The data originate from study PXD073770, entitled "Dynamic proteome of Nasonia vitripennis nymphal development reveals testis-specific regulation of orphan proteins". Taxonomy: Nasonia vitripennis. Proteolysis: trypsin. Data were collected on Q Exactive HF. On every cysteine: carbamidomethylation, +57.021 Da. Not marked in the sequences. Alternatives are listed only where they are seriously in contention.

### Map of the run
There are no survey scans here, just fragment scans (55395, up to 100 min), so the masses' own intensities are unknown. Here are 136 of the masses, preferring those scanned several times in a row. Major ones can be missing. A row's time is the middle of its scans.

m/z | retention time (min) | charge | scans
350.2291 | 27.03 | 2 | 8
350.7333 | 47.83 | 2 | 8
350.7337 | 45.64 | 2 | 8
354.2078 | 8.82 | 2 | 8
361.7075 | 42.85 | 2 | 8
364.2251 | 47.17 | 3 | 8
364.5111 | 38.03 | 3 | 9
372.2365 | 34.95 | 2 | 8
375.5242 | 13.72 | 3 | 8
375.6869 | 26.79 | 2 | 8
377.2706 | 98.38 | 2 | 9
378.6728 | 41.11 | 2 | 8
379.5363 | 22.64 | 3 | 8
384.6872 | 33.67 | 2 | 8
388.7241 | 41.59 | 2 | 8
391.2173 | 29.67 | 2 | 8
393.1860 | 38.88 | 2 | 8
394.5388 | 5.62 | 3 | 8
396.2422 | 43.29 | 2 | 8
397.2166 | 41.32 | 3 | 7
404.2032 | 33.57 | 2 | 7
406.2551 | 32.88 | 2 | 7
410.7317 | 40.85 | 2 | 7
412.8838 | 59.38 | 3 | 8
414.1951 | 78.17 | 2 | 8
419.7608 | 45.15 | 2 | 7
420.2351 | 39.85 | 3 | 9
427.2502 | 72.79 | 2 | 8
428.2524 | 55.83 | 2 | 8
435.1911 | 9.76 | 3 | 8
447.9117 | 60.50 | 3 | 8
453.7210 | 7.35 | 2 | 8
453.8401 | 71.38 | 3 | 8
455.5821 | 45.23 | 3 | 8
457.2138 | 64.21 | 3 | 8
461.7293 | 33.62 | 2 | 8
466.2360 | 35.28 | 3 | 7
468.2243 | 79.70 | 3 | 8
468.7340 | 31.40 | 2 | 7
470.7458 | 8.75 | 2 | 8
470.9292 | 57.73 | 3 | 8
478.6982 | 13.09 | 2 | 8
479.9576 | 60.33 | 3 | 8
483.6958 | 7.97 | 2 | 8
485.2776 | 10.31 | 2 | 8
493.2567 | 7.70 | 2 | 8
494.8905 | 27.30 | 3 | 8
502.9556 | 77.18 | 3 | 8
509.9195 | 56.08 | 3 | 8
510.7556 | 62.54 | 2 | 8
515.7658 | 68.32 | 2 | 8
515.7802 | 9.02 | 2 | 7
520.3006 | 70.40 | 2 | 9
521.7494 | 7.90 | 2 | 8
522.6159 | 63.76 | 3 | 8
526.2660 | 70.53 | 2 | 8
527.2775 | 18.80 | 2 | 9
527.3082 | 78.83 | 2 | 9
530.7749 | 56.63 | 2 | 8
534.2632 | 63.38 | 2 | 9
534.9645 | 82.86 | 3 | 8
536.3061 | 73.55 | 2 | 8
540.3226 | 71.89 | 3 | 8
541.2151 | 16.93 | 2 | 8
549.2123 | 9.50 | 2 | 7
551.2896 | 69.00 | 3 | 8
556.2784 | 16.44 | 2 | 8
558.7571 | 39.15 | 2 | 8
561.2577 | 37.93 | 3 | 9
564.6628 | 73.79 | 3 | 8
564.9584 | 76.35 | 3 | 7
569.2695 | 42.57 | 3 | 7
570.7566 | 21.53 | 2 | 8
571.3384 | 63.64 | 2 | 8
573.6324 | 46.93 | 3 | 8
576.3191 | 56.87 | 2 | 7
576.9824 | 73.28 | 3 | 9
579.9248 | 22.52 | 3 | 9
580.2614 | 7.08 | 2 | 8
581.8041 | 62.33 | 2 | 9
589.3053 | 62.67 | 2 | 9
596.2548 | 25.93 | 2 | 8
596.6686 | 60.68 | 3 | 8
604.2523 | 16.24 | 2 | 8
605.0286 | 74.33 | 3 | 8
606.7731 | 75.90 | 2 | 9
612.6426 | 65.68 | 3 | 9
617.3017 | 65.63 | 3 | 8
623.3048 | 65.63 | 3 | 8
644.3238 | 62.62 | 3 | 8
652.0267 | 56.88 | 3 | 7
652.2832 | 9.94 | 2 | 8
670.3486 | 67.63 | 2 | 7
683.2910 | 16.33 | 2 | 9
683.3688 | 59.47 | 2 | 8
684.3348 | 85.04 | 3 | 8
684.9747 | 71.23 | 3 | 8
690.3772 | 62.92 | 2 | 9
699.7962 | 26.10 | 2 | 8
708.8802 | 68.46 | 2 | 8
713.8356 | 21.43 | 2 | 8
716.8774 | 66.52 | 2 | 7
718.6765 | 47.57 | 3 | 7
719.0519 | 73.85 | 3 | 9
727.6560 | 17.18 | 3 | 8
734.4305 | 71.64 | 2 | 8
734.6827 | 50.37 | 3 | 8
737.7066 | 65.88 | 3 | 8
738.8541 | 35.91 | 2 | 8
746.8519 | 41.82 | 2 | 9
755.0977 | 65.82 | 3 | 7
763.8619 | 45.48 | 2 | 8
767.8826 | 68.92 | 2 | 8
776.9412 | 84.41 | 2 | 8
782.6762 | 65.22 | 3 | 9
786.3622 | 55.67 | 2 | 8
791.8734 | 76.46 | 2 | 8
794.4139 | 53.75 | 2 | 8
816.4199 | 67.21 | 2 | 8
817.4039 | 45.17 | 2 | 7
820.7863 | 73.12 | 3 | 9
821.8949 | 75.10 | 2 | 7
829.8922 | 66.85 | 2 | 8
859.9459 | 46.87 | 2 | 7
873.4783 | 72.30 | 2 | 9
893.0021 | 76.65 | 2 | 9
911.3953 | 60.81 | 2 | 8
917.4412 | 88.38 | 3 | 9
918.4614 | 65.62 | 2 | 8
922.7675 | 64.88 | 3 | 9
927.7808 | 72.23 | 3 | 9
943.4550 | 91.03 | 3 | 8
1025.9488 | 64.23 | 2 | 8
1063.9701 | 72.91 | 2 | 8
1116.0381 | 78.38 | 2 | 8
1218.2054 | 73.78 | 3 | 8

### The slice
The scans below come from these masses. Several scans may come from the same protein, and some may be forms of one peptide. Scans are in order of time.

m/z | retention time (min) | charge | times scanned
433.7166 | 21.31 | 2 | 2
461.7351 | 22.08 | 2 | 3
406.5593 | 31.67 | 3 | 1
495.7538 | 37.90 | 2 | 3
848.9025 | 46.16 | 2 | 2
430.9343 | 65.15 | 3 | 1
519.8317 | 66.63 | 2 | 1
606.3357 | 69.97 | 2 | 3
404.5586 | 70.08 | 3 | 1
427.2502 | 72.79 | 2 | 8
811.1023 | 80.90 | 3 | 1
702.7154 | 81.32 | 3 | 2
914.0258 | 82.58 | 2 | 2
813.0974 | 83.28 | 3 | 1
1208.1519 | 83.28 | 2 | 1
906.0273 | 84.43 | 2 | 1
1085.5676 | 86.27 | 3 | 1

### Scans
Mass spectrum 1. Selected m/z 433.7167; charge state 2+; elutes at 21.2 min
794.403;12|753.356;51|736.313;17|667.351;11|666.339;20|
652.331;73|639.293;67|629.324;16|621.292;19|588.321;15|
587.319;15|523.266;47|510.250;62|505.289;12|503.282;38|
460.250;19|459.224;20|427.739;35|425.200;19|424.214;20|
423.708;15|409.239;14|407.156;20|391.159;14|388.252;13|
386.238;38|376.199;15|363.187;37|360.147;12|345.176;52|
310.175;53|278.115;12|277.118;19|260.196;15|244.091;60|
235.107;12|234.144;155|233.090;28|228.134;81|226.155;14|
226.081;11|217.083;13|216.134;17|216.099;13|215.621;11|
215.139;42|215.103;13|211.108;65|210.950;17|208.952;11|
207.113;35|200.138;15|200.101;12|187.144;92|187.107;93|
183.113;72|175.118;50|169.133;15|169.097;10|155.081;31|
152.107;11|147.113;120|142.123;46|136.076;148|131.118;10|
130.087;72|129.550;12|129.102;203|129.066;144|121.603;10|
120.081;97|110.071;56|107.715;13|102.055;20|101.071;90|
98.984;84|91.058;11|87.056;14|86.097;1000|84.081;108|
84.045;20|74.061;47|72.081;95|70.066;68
Candidate sequences:
* LNEFESK | 0.99
Source protein: Malate dehydrogenase (A0A7M7Q803)
Peak labels: 86.097 -> L/I immonium, 129.102 -> y1-H2O, 234.144 -> y2, 147.113 -> y1, 84.081 -> K-NH3 immonium, 120.081 -> F immonium, 228.134 -> b2, 130.087 -> y1-NH3, 639.293 -> y5, 211.108 -> b2-NH3, 510.250 -> y4, 244.091 -> internal NE, 345.176 -> y3-H2O, 363.187 -> y3, 102.055 -> E immonium, 84.045 -> E-H2O immonium, 621.292 -> y5-H2O, 277.118 -> internal EF, 425.200 -> parent-NH3 2+, 216.134 -> y2-H2O, 736.313 -> y6-NH3, 200.138 -> a2, 87.056 -> N immonium, 391.159 -> internal NEF, 217.083 -> internal ES, 216.099 -> internal NE-CO, 226.081 -> internal NE-H2O

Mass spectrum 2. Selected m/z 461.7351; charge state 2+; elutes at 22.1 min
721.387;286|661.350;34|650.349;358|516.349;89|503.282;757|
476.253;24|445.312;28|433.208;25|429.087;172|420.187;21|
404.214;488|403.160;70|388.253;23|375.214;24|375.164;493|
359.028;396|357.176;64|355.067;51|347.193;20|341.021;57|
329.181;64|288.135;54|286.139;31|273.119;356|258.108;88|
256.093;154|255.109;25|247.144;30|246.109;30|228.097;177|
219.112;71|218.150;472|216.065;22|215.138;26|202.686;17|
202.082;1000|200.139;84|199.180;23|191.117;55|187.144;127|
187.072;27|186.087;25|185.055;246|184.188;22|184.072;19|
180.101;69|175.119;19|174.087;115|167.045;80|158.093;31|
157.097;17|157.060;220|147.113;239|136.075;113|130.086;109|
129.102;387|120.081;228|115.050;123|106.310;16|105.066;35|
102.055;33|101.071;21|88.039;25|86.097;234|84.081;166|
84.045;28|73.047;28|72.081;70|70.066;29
Candidate sequences:
* SNAFVGEAK | 0.99
Source protein: Malate dehydrogenase (A0A7M7Q803)
Peak labels: 202.082 -> b2, 503.282 -> y5, 404.214 -> y4, 218.150 -> y2, 129.102 -> y1-H2O, 650.349 -> y6, 273.119 -> b3, 721.387 -> y7, 185.055 -> b2-NH3, 147.113 -> y1, 120.081 -> F immonium, 84.081 -> K-NH3 immonium, 256.093 -> b3-NH3, 174.087 -> a2, 130.086 -> y1-NH3, 258.108 -> internal GEA, 200.139 -> y2-H2O, 219.112 -> internal AF, 72.081 -> V immonium, 403.160 -> b4-NH3, 329.181 -> y3-H2O, 357.176 -> internal VGEA, 191.117 -> internal AF-CO, 102.055 -> E immonium, 158.093 -> internal NA-CO, 286.139 -> internal VGE, 247.144 -> internal FV, 84.045 -> E-H2O immonium, 187.072 -> internal GE, 255.109 -> b3-H2O, 186.087 -> internal NA, 433.208 -> internal FVGE, 420.187 -> b4, 347.193 -> y3, 184.072 -> b2-H2O, 157.097 -> internal VG

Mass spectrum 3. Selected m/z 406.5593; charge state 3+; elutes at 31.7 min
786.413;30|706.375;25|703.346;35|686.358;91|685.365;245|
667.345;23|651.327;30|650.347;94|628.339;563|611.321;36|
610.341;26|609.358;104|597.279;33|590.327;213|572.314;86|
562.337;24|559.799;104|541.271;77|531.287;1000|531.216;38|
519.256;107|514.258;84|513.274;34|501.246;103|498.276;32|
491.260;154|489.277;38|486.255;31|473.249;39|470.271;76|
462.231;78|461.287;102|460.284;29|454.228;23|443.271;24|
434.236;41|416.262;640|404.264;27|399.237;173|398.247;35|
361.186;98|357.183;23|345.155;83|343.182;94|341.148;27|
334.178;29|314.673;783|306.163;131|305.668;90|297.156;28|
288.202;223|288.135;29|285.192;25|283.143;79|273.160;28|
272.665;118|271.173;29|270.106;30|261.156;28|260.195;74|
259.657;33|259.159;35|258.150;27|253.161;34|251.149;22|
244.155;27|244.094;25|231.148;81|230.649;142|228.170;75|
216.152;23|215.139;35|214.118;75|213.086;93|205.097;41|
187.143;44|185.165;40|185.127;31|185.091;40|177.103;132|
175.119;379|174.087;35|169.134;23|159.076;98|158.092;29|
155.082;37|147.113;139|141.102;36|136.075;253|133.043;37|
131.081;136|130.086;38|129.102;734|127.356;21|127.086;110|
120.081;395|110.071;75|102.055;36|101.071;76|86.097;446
Candidate sequences:
* VKGFTGPDQLR | 0.99
Source protein: Malate dehydrogenase (A0A7M7Q803)
Peak labels: 531.287 -> y4, 314.673 -> y5 2+, 416.262 -> y3, 628.339 -> y5, 86.097 -> L/I immonium, 120.081 -> F immonium, 175.119 -> y1, 685.365 -> y6, 288.202 -> y2, 590.327 -> b6, 399.237 -> y3-NH3, 131.081 -> internal TG-CO, 177.103 -> internal GF-CO, 306.163 -> y5-NH3 2+, 127.086 -> internal GP-CO, 559.799 -> y10 2+, 159.076 -> internal TG, 343.182 -> y6 2+, 213.086 -> internal PD, 305.668 -> y5-H2O 2+, 572.314 -> b6-H2O, 514.258 -> y4-NH3, 101.071 -> Q immonium, 228.170 -> b2, 205.097 -> internal GF, 434.236 -> internal KGFT, 185.091 -> internal PD-CO, 155.082 -> internal GP, 398.247 -> y3-H2O, 513.274 -> y4-H2O, 786.413 -> y7, 270.106 -> internal GPD, 334.178 -> y6-H2O 2+, 271.173 -> y2-NH3, 158.092 -> y1-NH3, 258.150 -> b5-H2O 2+, 244.094 -> internal DQ, 285.192 -> b3, 562.337 -> a6, 454.228 -> internal PDQL, 667.345 -> y6-H2O

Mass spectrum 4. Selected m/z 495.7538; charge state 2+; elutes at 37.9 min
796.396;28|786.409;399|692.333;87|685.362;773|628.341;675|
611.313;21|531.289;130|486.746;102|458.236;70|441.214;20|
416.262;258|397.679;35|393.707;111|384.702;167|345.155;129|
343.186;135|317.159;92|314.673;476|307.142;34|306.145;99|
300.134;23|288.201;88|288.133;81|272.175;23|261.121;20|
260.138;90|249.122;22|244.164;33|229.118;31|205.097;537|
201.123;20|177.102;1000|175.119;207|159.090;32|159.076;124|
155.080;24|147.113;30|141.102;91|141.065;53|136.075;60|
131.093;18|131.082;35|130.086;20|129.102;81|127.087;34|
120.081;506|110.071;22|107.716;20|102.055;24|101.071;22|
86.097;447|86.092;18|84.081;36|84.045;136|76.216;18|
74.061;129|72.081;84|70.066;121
Against scan 3, this peptide measures about 227.16 Da lighter. Shared peaks include scan 3's y2, y3, y4, y5, y5 2+, y6, y6 2+ and y7.
Candidate sequences:
* GFTGPDQLR | 0.99
Source protein: Malate dehydrogenase (A0A7M7Q803)
Peak labels: 177.102 -> a2, 685.362 -> y6, 628.341 -> y5, 205.097 -> b2, 120.081 -> F immonium, 314.673 -> y5 2+, 86.097 -> L/I immonium, 786.409 -> y7, 416.262 -> y3, 175.119 -> y1, 384.702 -> y7-H2O 2+, 84.045 -> Q-NH3 immonium, 343.186 -> y6 2+, 531.289 -> y4, 74.061 -> T immonium, 345.155 -> b4-H2O, 159.076 -> internal TG, 70.066 -> P immonium, 393.707 -> y7 2+, 486.746 -> parent-H2O 2+, 306.145 -> b3, 288.201 -> y2, 288.133 -> b3-H2O, 458.236 -> y8-H2O 2+, 141.065 -> internal TG-H2O, 131.082 -> internal TG-CO, 127.087 -> internal GP-CO, 155.080 -> internal GP, 101.071 -> Q immonium, 249.122 -> internal FT, 611.313 -> y5-NH3

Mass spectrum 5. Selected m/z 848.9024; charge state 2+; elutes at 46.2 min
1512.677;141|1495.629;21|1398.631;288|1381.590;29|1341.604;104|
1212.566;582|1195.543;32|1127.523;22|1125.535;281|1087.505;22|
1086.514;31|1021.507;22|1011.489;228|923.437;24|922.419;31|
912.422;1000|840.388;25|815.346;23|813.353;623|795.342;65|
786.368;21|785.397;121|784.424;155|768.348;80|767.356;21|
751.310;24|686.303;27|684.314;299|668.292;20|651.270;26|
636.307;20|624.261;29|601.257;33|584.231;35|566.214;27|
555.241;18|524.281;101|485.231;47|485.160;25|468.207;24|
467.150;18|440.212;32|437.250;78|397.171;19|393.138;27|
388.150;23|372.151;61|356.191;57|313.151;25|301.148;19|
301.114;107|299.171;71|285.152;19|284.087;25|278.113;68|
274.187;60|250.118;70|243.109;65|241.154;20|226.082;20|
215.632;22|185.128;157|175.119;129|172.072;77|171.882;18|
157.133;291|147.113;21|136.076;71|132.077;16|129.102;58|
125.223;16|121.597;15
Candidate sequences:
* ALNGESNVVECSYVR | 0.99
Source protein: Malate dehydrogenase (A0A7M7Q803)
Peak labels: 912.422 -> y7, 813.353 -> y6, 1212.566 -> y10, 684.314 -> y5, 157.133 -> a2, 1398.631 -> y12, 1125.535 -> y9, 1011.489 -> y8, 185.128 -> b2, 1512.677 -> y13, 175.119 -> y1, 301.114 -> internal NGE, 1341.604 -> y11, 524.281 -> y4, 768.348 -> b8-NH3, 437.250 -> y3, 172.072 -> internal NG, 299.171 -> b3, 136.076 -> Y immonium, 795.342 -> y6-H2O, 274.187 -> y2, 356.191 -> b4, 485.231 -> b5, 1195.543 -> y10-NH3, 1381.590 -> y12-NH3, 686.303 -> b7, 840.388 -> parent-NH3 2+, 468.207 -> b5-NH3, 668.292 -> b7-H2O, 301.148 -> internal SNV, 555.241 -> b6-NH3

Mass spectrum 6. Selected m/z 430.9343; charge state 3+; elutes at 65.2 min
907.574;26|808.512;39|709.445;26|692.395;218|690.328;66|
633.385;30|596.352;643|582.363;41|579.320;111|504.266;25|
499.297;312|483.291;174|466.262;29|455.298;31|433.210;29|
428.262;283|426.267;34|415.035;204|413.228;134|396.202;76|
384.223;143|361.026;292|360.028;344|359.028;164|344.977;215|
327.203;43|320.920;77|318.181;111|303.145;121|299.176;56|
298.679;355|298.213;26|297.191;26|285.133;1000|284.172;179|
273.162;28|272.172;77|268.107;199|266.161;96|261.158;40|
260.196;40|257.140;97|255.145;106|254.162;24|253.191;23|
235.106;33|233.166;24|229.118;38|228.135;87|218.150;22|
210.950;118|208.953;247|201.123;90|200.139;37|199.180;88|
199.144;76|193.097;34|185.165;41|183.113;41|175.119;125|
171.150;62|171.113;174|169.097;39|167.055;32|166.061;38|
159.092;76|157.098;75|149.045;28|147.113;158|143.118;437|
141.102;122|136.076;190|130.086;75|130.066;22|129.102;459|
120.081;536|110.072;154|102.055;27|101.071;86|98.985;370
Candidate sequences:
* GVQVVVIPAGVPR | 0.99
Source protein: Malate dehydrogenase (A0A7M7Q803)
Peak labels: 596.352 -> y6, 129.102 -> a2, 298.679 -> y6 2+, 499.297 -> y5, 428.262 -> y4, 483.291 -> b5, 384.223 -> b4, 175.119 -> y1, 579.320 -> y6-NH3, 255.145 -> y2-NH3, 228.135 -> internal AGV, 101.071 -> Q immonium, 272.172 -> y2, 157.098 -> b2, 327.203 -> internal VQV, 582.363 -> b6, 808.512 -> y8, 455.298 -> a5, 466.262 -> b5-NH3, 709.445 -> y7, 907.574 -> y9, 298.213 -> internal VVV, 254.162 -> y2-H2O

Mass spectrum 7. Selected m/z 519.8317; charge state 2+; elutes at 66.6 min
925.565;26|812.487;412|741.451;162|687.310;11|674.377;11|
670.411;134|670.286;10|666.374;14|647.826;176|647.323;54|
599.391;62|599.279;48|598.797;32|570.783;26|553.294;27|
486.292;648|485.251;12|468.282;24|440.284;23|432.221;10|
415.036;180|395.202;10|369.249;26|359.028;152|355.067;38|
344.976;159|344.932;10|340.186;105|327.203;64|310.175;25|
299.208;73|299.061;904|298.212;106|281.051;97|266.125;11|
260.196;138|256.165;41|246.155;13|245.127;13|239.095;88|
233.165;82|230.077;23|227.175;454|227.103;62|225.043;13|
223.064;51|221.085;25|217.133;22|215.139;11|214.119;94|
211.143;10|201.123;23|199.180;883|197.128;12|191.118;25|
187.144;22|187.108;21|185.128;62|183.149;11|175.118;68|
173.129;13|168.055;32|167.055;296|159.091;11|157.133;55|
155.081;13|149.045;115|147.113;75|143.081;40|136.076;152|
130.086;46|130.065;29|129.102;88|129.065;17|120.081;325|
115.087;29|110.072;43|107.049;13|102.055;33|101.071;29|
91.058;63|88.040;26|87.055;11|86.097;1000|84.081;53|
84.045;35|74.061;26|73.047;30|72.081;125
Candidate sequences:
* LLAAAIPELK | 0.99
Source protein: Malate dehydrogenase (A0A7M7Q803)
Peak labels: 86.097 -> L/I immonium, 199.180 -> a2, 486.292 -> y4, 227.175 -> b2, 812.487 -> y8, 741.451 -> y7, 260.196 -> y2, 670.411 -> y6, 298.212 -> b3, 340.186 -> internal IPE, 214.119 -> internal AAA, 129.102 -> y1-H2O, 147.113 -> y1, 327.203 -> internal LAAA, 185.128 -> internal LA, 227.103 -> internal PE, 157.133 -> internal LA-CO, 84.081 -> K-NH3 immonium, 130.086 -> y1-NH3, 256.165 -> internal LAA, 143.081 -> internal AA, 84.045 -> E-H2O immonium, 102.055 -> E immonium, 115.087 -> internal AA-CO, 369.249 -> b4, 925.565 -> y9, 468.282 -> y4-H2O, 440.284 -> b5, 183.149 -> internal IP-CO, 211.143 -> internal IP

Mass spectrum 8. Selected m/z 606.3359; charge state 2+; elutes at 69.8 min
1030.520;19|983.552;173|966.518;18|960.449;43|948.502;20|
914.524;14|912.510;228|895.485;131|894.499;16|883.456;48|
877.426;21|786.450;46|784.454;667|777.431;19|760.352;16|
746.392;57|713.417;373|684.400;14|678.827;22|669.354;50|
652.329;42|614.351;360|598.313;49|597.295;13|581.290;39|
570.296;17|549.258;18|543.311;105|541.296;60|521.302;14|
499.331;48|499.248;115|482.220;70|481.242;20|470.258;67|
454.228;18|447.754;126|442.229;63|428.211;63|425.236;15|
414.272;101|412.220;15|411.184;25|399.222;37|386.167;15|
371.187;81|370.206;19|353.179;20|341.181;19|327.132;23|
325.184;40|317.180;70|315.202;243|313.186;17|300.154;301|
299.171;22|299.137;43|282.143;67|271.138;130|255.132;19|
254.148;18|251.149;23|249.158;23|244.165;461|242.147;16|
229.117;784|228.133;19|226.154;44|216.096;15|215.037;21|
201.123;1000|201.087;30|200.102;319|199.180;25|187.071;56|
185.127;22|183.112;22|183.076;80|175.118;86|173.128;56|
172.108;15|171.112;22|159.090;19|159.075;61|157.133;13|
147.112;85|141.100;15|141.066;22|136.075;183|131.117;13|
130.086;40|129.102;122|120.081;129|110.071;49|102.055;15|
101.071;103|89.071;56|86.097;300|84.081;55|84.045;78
Candidate sequences:
* DLAQAVAEVAPK | 0.99
Source protein: Malate dehydrogenase (A0A7M7Q803)
Peak labels: 201.123 -> a2, 229.117 -> b2, 784.454 -> y8, 244.165 -> y2, 713.417 -> y7, 614.351 -> y6, 200.102 -> internal AQ, 300.154 -> b3, 86.097 -> L/I immonium, 315.202 -> y3, 912.510 -> y9, 983.552 -> y10, 895.485 -> y9-NH3, 271.138 -> internal AQA, 447.754 -> y9-H2O 2+, 129.102 -> y1-H2O, 499.248 -> b5, 543.311 -> y5, 101.071 -> Q immonium, 414.272 -> y4, 147.112 -> y1, 183.076 -> internal AE-H2O, 84.045 -> E-H2O immonium, 482.220 -> b5-NH3, 282.143 -> b3-H2O, 428.211 -> b4, 84.081 -> K-NH3 immonium, 669.354 -> b7, 598.313 -> b6, 226.154 -> y2-H2O, 652.329 -> b7-NH3, 130.086 -> y1-NH3, 581.290 -> b6-NH3, 399.222 -> internal VAEV, 201.087 -> internal AE, 411.184 -> b4-NH3, 171.112 -> internal AV, 185.127 -> internal LA, 299.171 -> internal QAV, 481.242 -> b5-H2O, 370.206 -> internal AQAV, 966.518 -> y10-NH3, 313.186 -> internal LAQ, 894.499 -> y9-H2O, 242.147 -> internal AVA, 102.055 -> E immonium, 172.108 -> internal AQ-CO, 157.133 -> internal LA-CO

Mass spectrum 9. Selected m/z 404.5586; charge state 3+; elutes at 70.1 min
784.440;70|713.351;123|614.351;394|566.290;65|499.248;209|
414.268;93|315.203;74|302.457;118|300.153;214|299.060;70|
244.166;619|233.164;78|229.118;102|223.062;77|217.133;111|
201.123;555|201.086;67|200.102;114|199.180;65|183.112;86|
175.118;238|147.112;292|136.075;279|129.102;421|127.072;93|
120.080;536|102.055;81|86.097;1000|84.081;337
Same neutral mass as scan 8, in a different charge state and at about the same time. Shared peaks include that scan's b2, b3, b5, y1, y2, y3, y4 and y6.
Candidate sequences:
* DLAQAVAEVAPK | 0.99
Source protein: Malate dehydrogenase (A0A7M7Q803)
Peak labels: 86.097 -> L/I immonium, 244.166 -> y2, 201.123 -> a2, 129.102 -> y1-H2O, 614.351 -> y6, 84.081 -> K-NH3 immonium, 147.112 -> y1, 300.153 -> b3, 499.248 -> b5, 200.102 -> internal AQ, 229.118 -> b2, 414.268 -> y4, 102.055 -> E immonium, 315.203 -> y3, 201.086 -> internal AE

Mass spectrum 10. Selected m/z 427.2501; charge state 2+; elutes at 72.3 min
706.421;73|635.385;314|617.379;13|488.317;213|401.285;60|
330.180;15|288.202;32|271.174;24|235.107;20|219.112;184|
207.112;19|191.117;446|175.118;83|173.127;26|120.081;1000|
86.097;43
Candidate sequences:
* FAFSLIR | 0.99
Source protein: Malate dehydrogenase (A0A7M7Q803)
Peak labels: 120.081 -> F immonium, 191.117 -> a2, 635.385 -> y5, 488.317 -> y4, 219.112 -> b2, 175.118 -> y1, 706.421 -> y6, 401.285 -> y3, 86.097 -> L/I immonium, 288.202 -> y2, 271.174 -> y2-NH3, 235.107 -> internal FS, 207.112 -> internal FS-CO, 617.379 -> y5-H2O

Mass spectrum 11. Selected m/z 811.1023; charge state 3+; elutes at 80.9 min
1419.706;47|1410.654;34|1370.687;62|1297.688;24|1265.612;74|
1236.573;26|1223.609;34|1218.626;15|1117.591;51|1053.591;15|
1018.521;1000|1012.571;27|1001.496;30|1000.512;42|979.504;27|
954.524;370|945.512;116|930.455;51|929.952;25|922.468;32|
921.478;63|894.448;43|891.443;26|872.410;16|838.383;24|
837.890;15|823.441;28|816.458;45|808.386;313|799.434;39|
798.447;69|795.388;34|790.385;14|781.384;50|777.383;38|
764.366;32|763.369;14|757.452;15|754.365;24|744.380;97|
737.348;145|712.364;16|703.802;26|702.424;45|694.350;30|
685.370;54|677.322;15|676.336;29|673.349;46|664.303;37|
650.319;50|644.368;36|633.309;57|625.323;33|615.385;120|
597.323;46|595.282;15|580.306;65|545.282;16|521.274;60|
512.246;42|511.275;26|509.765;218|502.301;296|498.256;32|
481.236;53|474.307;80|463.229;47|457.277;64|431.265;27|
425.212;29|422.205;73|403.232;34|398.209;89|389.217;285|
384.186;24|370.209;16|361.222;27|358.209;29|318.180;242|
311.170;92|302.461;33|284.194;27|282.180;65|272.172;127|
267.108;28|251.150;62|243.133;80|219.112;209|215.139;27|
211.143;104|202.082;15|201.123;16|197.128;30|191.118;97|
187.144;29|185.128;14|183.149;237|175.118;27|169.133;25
Candidate sequences:
* AFVAIISNPVNSTVPIASEVM(+15.99)QK | 0.99
Source protein: Malate dehydrogenase (A0A7M7Q803)
Peak labels: 1018.521 -> y9, 954.524 -> y9-CH4SO, 808.386 -> y7, 502.301 -> b5, 389.217 -> b4, 318.180 -> b3, 183.149 -> internal PI-CO, 509.765 -> y9 2+, 219.112 -> b2, 737.348 -> y6, 615.385 -> b6, 211.143 -> internal PI, 191.118 -> a2, 311.170 -> internal NPV, 474.307 -> a5, 422.205 -> y3, 798.447 -> b8-H2O, 282.180 -> internal PIA, 457.277 -> y4-CH4SO, 921.478 -> y8, 521.274 -> y4, 1117.591 -> y10, 650.319 -> y5, 1419.706 -> y13, 597.323 -> internal PIASEV, 673.349 -> y6-CH4SO, 702.424 -> b7, 816.458 -> b8, 1000.512 -> y9-H2O, 799.434 -> b8-NH3, 498.256 -> internal PIASE, 197.128 -> internal PV, 1001.496 -> y9-NH3, 358.209 -> y3-CH4SO, 425.212 -> internal NPVN, 361.222 -> a4, 1012.571 -> b10, 431.265 -> internal FVAI, 284.194 -> internal VAI, 169.133 -> internal PV-CO, 1297.688 -> b13-NH3, 201.123 -> internal IS, 202.082 -> internal SN, 1053.591 -> y10-CH4SO, 1218.626 -> y11, 185.128 -> internal AI

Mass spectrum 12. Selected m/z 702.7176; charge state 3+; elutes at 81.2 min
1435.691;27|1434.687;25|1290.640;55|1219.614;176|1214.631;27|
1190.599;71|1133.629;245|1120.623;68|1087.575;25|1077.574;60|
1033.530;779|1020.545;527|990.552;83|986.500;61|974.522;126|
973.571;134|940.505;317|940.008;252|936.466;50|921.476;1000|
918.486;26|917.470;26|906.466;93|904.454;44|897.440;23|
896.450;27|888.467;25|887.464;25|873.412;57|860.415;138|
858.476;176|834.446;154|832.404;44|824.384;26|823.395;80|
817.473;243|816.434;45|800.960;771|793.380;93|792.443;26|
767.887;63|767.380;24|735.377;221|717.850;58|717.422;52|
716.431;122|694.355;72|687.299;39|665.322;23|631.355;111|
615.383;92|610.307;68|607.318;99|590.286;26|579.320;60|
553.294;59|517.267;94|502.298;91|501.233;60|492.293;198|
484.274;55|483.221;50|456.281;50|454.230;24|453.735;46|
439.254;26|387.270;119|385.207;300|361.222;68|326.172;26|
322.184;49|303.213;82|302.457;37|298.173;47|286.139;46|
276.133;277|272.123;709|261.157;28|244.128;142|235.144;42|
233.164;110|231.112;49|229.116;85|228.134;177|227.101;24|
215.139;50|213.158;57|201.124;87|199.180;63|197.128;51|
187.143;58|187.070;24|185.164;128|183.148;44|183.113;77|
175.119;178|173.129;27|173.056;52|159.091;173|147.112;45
Candidate sequences:
* AGVYDPNRIFGVTTLDIVR | 0.99
Source protein: Malate dehydrogenase (A0A7M7Q803)
Peak labels: 800.960 -> y14 2+, 940.505 -> y16 2+ isotope, 940.008 -> y16 2+, 817.473 -> y7, 175.119 -> y1, 228.134 -> b3, 858.476 -> y15 2+, 973.571 -> y9, 716.431 -> y6, 387.270 -> y3, 615.383 -> y5, 502.298 -> y4, 1190.599 -> b11, 1120.623 -> y10, 986.500 -> b9, 873.412 -> b8, 792.443 -> y14-NH3 2+

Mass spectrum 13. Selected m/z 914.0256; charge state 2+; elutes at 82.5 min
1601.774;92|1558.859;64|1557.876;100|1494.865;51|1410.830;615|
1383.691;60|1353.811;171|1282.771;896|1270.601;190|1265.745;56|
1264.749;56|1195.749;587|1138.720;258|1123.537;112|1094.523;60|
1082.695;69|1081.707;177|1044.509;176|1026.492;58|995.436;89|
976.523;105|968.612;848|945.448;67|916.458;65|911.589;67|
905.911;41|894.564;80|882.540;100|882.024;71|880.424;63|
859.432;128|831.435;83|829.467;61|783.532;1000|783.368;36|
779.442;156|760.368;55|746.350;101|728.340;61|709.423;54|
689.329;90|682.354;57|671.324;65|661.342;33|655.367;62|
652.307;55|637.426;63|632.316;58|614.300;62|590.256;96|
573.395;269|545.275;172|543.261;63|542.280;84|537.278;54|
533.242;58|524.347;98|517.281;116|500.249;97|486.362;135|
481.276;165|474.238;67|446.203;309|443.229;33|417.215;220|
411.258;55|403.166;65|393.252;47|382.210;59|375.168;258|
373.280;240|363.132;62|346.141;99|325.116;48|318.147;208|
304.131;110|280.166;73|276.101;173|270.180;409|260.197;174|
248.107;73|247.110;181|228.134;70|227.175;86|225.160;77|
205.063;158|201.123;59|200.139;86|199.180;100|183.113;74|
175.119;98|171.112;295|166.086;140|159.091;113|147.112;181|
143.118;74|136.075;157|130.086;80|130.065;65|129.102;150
Candidate sequences:
* VAVM(+15.99)GASGGIGQPLSLLLK | 0.99
Source protein: Malate dehydrogenase (A0A7M7Q803)
Peak labels: 783.532 -> y7, 1282.771 -> y13, 968.612 -> y9, 1410.830 -> y15, 1195.749 -> y12, 270.180 -> b3, 171.112 -> b2, 573.395 -> y5, 1138.720 -> y11, 375.168 -> internal AVM(+15.99)G, 373.280 -> y3, 417.215 -> b4, 318.147 -> internal AVM(+15.99), 247.110 -> internal VM(+15.99), 147.112 -> y1, 1081.707 -> y10, 1044.509 -> b12, 260.197 -> y2, 276.101 -> internal M(+15.99)GA, 545.275 -> b6, 1353.811 -> y14, 481.276 -> b6-CH4SO, 205.063 -> internal M(+15.99)G, 779.442 -> y16 2+, 129.102 -> y1-H2O, 486.362 -> y4, 859.432 -> b10, 517.281 -> a6, 304.131 -> internal VM(+15.99)G, 746.350 -> b9, 199.180 -> internal LL-CO, 1557.876 -> y16, 524.347 -> internal PLSLL, 689.329 -> b8, 227.175 -> internal LL, 831.435 -> a10, 130.086 -> y1-NH3, 894.564 -> y8-NH3, 143.118 -> a2, 183.113 -> internal LS-H2O, 882.024 -> parent-CH4SO 2+, 228.134 -> internal GGI, 474.238 -> b5, 911.589 -> y8, 916.458 -> b11, 671.324 -> b8-H2O, 637.426 -> internal PLSLLL, 614.300 -> b7-H2O, 363.132 -> internal M(+15.99)GAS, 728.340 -> b9-H2O, 201.123 -> internal LS, 1026.492 -> b12-H2O, 682.354 -> b9-CH4SO, 1265.745 -> y13-NH3, 1264.749 -> y13-H2O, 411.258 -> internal PLSL

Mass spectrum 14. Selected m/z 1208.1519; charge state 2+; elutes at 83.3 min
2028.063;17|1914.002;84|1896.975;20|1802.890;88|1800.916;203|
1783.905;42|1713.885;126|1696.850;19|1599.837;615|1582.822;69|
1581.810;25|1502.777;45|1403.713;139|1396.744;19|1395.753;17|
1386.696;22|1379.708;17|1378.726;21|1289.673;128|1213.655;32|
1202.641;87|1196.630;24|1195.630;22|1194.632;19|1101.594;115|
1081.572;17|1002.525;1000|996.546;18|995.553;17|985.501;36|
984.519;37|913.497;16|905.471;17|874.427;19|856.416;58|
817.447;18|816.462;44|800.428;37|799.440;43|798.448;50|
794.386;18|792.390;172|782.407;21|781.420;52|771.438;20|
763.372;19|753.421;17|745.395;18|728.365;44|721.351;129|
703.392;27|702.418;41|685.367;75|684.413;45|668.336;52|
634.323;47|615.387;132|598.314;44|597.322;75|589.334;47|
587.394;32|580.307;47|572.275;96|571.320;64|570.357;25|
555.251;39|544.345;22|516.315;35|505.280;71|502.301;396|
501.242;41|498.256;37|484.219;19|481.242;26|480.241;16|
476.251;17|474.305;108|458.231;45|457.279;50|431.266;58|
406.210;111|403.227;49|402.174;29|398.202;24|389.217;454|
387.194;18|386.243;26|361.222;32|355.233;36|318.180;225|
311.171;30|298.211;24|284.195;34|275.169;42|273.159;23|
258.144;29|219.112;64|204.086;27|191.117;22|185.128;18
Compared with scan 11, the neutral mass is about 16.00 Da lighter. Shared peaks include scan 11's b2, b3, b4, b5, b6, b7 and b8. Shifted by that mass: scan 11's y3 to 406.210, y4 to 505.280, y5 to 634.323, y6 to 721.351, y7 to 792.390.
Candidate sequences:
* AFVAIISNPVNSTVPIASEVMQK | 0.99
Source protein: Malate dehydrogenase (A0A7M7Q803)
Peak labels: 1002.525 -> y9, 1599.837 -> y15, 389.217 -> b4, 502.301 -> b5, 318.180 -> b3, 1800.916 -> y17, 792.390 -> y7, 1403.713 -> y13, 615.387 -> b6, 721.351 -> y6, 1289.673 -> y12, 1713.885 -> y16, 1101.594 -> y10, 406.210 -> y3, 474.305 -> a5, 1202.641 -> y11, 1914.002 -> y18, 597.322 -> internal PIASEV, 505.280 -> y4, 1582.822 -> y15-NH3, 219.112 -> b2, 431.266 -> internal FVAI, 798.448 -> b8-H2O, 634.323 -> y5, 684.413 -> b7-H2O, 1502.777 -> y14, 816.462 -> b8, 598.314 -> internal PVNSTV, 799.440 -> b8-NH3, 1783.905 -> y17-NH3, 275.169 -> y2, 702.418 -> b7, 498.256 -> internal PIASE, 984.519 -> y9-H2O, 800.428 -> y15 2+, 985.501 -> y9-NH3, 284.195 -> internal VAI, 361.222 -> a4, 587.394 -> a6, 1213.655 -> b12, 311.171 -> internal NPV, 258.144 -> y2-NH3, 1581.810 -> y15-H2O, 398.202 -> internal SNPV, 1196.630 -> b12-NH3, 298.211 -> internal AII, 191.117 -> a2, 1386.696 -> y13-NH3, 1195.630 -> b12-H2O, 1896.975 -> y18-NH3, 1396.744 -> b14-NH3, 1696.850 -> y16-NH3, 185.128 -> internal AI, 995.553 -> b10-NH3, 1395.753 -> b14-H2O, 905.471 -> y8

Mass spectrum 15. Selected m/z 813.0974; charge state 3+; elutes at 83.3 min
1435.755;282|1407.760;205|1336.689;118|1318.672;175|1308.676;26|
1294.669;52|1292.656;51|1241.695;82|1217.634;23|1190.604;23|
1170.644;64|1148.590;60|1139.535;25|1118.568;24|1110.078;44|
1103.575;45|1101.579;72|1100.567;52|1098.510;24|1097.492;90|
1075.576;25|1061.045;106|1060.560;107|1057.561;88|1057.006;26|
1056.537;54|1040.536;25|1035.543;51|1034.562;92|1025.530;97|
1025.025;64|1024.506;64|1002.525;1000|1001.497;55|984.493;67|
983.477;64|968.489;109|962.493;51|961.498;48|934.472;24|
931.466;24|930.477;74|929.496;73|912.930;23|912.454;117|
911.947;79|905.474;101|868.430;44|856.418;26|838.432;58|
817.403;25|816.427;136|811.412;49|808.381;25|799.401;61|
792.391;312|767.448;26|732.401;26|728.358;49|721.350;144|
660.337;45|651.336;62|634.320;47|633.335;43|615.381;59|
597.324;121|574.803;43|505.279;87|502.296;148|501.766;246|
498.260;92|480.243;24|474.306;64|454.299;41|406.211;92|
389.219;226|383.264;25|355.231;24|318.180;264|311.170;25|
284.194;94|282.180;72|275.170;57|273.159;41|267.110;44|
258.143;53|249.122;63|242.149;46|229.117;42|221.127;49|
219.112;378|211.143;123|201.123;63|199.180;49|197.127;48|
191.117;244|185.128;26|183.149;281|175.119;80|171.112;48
Candidate sequences: no reliable match

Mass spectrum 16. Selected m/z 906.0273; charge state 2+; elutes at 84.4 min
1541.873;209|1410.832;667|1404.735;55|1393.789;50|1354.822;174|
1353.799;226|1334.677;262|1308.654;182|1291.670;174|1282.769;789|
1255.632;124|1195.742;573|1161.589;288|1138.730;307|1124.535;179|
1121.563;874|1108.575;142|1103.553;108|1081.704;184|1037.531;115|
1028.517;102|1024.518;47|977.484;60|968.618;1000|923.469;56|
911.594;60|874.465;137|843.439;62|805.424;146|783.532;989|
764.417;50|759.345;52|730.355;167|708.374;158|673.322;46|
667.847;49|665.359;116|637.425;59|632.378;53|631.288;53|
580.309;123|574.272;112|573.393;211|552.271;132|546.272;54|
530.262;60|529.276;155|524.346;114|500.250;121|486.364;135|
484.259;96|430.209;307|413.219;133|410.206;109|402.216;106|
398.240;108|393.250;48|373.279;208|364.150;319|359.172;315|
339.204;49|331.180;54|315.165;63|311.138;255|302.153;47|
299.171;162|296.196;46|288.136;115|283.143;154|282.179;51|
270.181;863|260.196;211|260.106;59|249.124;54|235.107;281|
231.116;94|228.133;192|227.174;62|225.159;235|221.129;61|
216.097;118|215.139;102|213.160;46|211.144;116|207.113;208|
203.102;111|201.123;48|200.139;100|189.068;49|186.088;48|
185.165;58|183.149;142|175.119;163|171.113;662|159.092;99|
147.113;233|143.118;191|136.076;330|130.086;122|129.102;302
Against scan 13, this peptide measures about 16.00 Da lighter. Recurring here: scan 13's y8, y9, y10, y11, y12, y13, y14 and y15. Shifted by that mass: scan 13's b6 to 529.276, b8 to 673.322, b9 to 730.355, b10 to 843.439, b12 to 1028.517.
Candidate sequences:
* VAVMGASGGIGQPLSLLLK | 0.99
Source protein: Malate dehydrogenase (A0A7M7Q803)
Peak labels: 968.618 -> y9, 783.532 -> y7, 270.181 -> b3, 1282.769 -> y13, 1410.832 -> y15, 171.113 -> b2, 1195.742 -> y12, 359.172 -> internal AVMG, 1138.730 -> y11, 129.102 -> y1-H2O, 147.113 -> y1, 1353.799 -> y14, 573.393 -> y5, 260.196 -> y2, 1541.873 -> y16, 373.279 -> y3, 228.133 -> internal GGI, 143.118 -> a2, 1081.704 -> y10, 1308.654 -> b15-NH3, 730.355 -> b9, 299.171 -> internal IGQ, 529.276 -> b6, 183.149 -> internal PL-CO, 486.364 -> y4, 130.086 -> y1-NH3, 216.097 -> internal GAS, 211.144 -> internal PL, 288.136 -> internal VMG, 524.346 -> internal PLSLL, 1028.517 -> b12, 231.116 -> internal VM, 315.165 -> internal SGGI, 227.174 -> internal LL, 843.439 -> b10, 911.594 -> y8, 637.425 -> internal PLSLLL, 260.106 -> internal MGA, 1393.789 -> y15-NH3, 339.204 -> internal QPL, 189.068 -> internal MG, 201.123 -> internal LS, 186.088 -> internal GQ, 302.153 -> internal AVM, 673.322 -> b8

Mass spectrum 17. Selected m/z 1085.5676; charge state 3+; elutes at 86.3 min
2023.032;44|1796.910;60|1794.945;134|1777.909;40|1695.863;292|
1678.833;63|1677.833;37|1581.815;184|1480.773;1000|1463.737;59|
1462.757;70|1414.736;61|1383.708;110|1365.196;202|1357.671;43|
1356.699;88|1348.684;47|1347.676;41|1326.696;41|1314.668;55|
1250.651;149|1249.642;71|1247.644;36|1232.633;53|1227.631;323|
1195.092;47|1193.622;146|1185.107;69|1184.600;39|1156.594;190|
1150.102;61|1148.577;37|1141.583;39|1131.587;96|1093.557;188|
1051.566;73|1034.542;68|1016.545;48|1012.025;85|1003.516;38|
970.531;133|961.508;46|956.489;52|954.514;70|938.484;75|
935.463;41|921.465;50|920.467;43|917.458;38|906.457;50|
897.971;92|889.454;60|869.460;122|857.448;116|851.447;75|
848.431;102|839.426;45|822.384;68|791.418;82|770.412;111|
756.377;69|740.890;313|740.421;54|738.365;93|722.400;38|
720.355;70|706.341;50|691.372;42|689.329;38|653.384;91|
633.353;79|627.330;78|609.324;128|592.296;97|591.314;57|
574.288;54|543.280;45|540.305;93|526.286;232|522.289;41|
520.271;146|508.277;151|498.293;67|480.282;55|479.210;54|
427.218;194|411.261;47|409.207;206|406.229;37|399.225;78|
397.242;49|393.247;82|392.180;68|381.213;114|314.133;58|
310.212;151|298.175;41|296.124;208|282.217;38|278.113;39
Candidate sequences:
* ESPLVTELSLYDIVNTPGVAADLSHINTASK | 0.99
Source protein: Malate dehydrogenase (A0A7M7Q803)
Peak labels: 1480.773 -> y15, 1227.631 -> y12, 740.890 -> y15 2+, 1695.863 -> y17, 526.286 -> b5, 296.124 -> b3-H2O, 409.207 -> b4-H2O, 1365.196 -> y26 2+, 427.218 -> b4, 1156.594 -> y11, 1093.557 -> y21 2+, 1581.815 -> y16, 508.277 -> b5-H2O, 310.212 -> internal PLV, 1193.622 -> y23 2+, 520.271 -> y5, 1794.945 -> y18, 970.531 -> y9, 609.324 -> b6-H2O, 869.460 -> b8, 857.448 -> y8, 770.412 -> y7, 1383.708 -> y14, 848.431 -> y17 2+, 540.305 -> internal PLVTE, 738.365 -> b7-H2O, 897.971 -> y18 2+, 653.384 -> internal PLVTEL, 1356.699 -> y26-NH3 2+, 1012.025 -> y20 2+, 791.418 -> y16 2+, 633.353 -> y6, 627.330 -> b6, 399.225 -> a4, 851.447 -> b8-H2O, 938.484 -> b9-H2O, 1051.566 -> b10-H2O, 1462.757 -> y15-H2O, 954.514 -> y19 2+, 1185.107 -> y23-NH3 2+, 756.377 -> b7, 392.180 -> internal LYD, 498.293 -> a5, 1678.833 -> y17-NH3, 1150.102 -> y22 2+, 1414.736 -> y27 2+, 889.454 -> y18-NH3 2+, 1463.737 -> y15-NH3, 314.133 -> b3, 1314.668 -> y25 2+, 479.210 -> internal SLYD, 1232.633 -> b11, 956.489 -> b9, 397.242 -> internal SPLV, 411.261 -> internal PLVT, 1348.684 -> b12 isotope, 543.280 -> y10 2+, 839.426 -> y8-H2O, 2023.032 -> y20, 1347.676 -> b12, 298.175 -> internal SPL, 1326.696 -> y13, 1777.909 -> y18-NH3, 1184.600 -> y23-H2O 2+, 1141.583 -> y22-NH3 2+, 1003.516 -> y20-NH3 2+, 1677.833 -> y17-H2O, 406.229 -> y4

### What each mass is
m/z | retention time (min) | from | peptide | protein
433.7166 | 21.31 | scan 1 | LNEFESK | Malate dehydrogenase (A0A7M7Q803)
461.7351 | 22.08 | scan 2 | SNAFVGEAK | Malate dehydrogenase (A0A7M7Q803)
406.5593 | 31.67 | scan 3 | VKGFTGPDQLR | Malate dehydrogenase (A0A7M7Q803)
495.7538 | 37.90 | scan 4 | GFTGPDQLR | Malate dehydrogenase (A0A7M7Q803)
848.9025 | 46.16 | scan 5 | ALNGESNVVECSYVR | Malate dehydrogenase (A0A7M7Q803)
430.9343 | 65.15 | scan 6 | GVQVVVIPAGVPR | Malate dehydrogenase (A0A7M7Q803)
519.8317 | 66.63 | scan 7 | LLAAAIPELK | Malate dehydrogenase (A0A7M7Q803)
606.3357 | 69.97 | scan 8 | DLAQAVAEVAPK | Malate dehydrogenase (A0A7M7Q803)
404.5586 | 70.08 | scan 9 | DLAQAVAEVAPK | Malate dehydrogenase (A0A7M7Q803)
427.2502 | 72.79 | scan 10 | FAFSLIR | Malate dehydrogenase (A0A7M7Q803)
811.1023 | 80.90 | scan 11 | AFVAIISNPVNSTVPIASEVM(+15.99)QK | Malate dehydrogenase (A0A7M7Q803)
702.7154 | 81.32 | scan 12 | AGVYDPNRIFGVTTLDIVR | Malate dehydrogenase (A0A7M7Q803)
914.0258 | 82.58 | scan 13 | VAVM(+15.99)GASGGIGQPLSLLLK | Malate dehydrogenase (A0A7M7Q803)
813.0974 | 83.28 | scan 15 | no label | -
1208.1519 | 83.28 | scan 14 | AFVAIISNPVNSTVPIASEVMQK | Malate dehydrogenase (A0A7M7Q803)
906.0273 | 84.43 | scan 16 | VAVMGASGGIGQPLSLLLK | Malate dehydrogenase (A0A7M7Q803)
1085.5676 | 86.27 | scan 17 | ESPLVTELSLYDIVNTPGVAADLSHINTASK | Malate dehydrogenase (A0A7M7Q803)

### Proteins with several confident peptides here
- Scans 1, 2, 3, 4, 5, 6, 7, 8, 9, 10, 11, 12, 13, 14, 16 and 17: 13 peptides of Malate dehydrogenase (A0A7M7Q803). These scans cover residues 30-90, 95-107, 126-188, 261-282 and 311-327 of its 341 residues.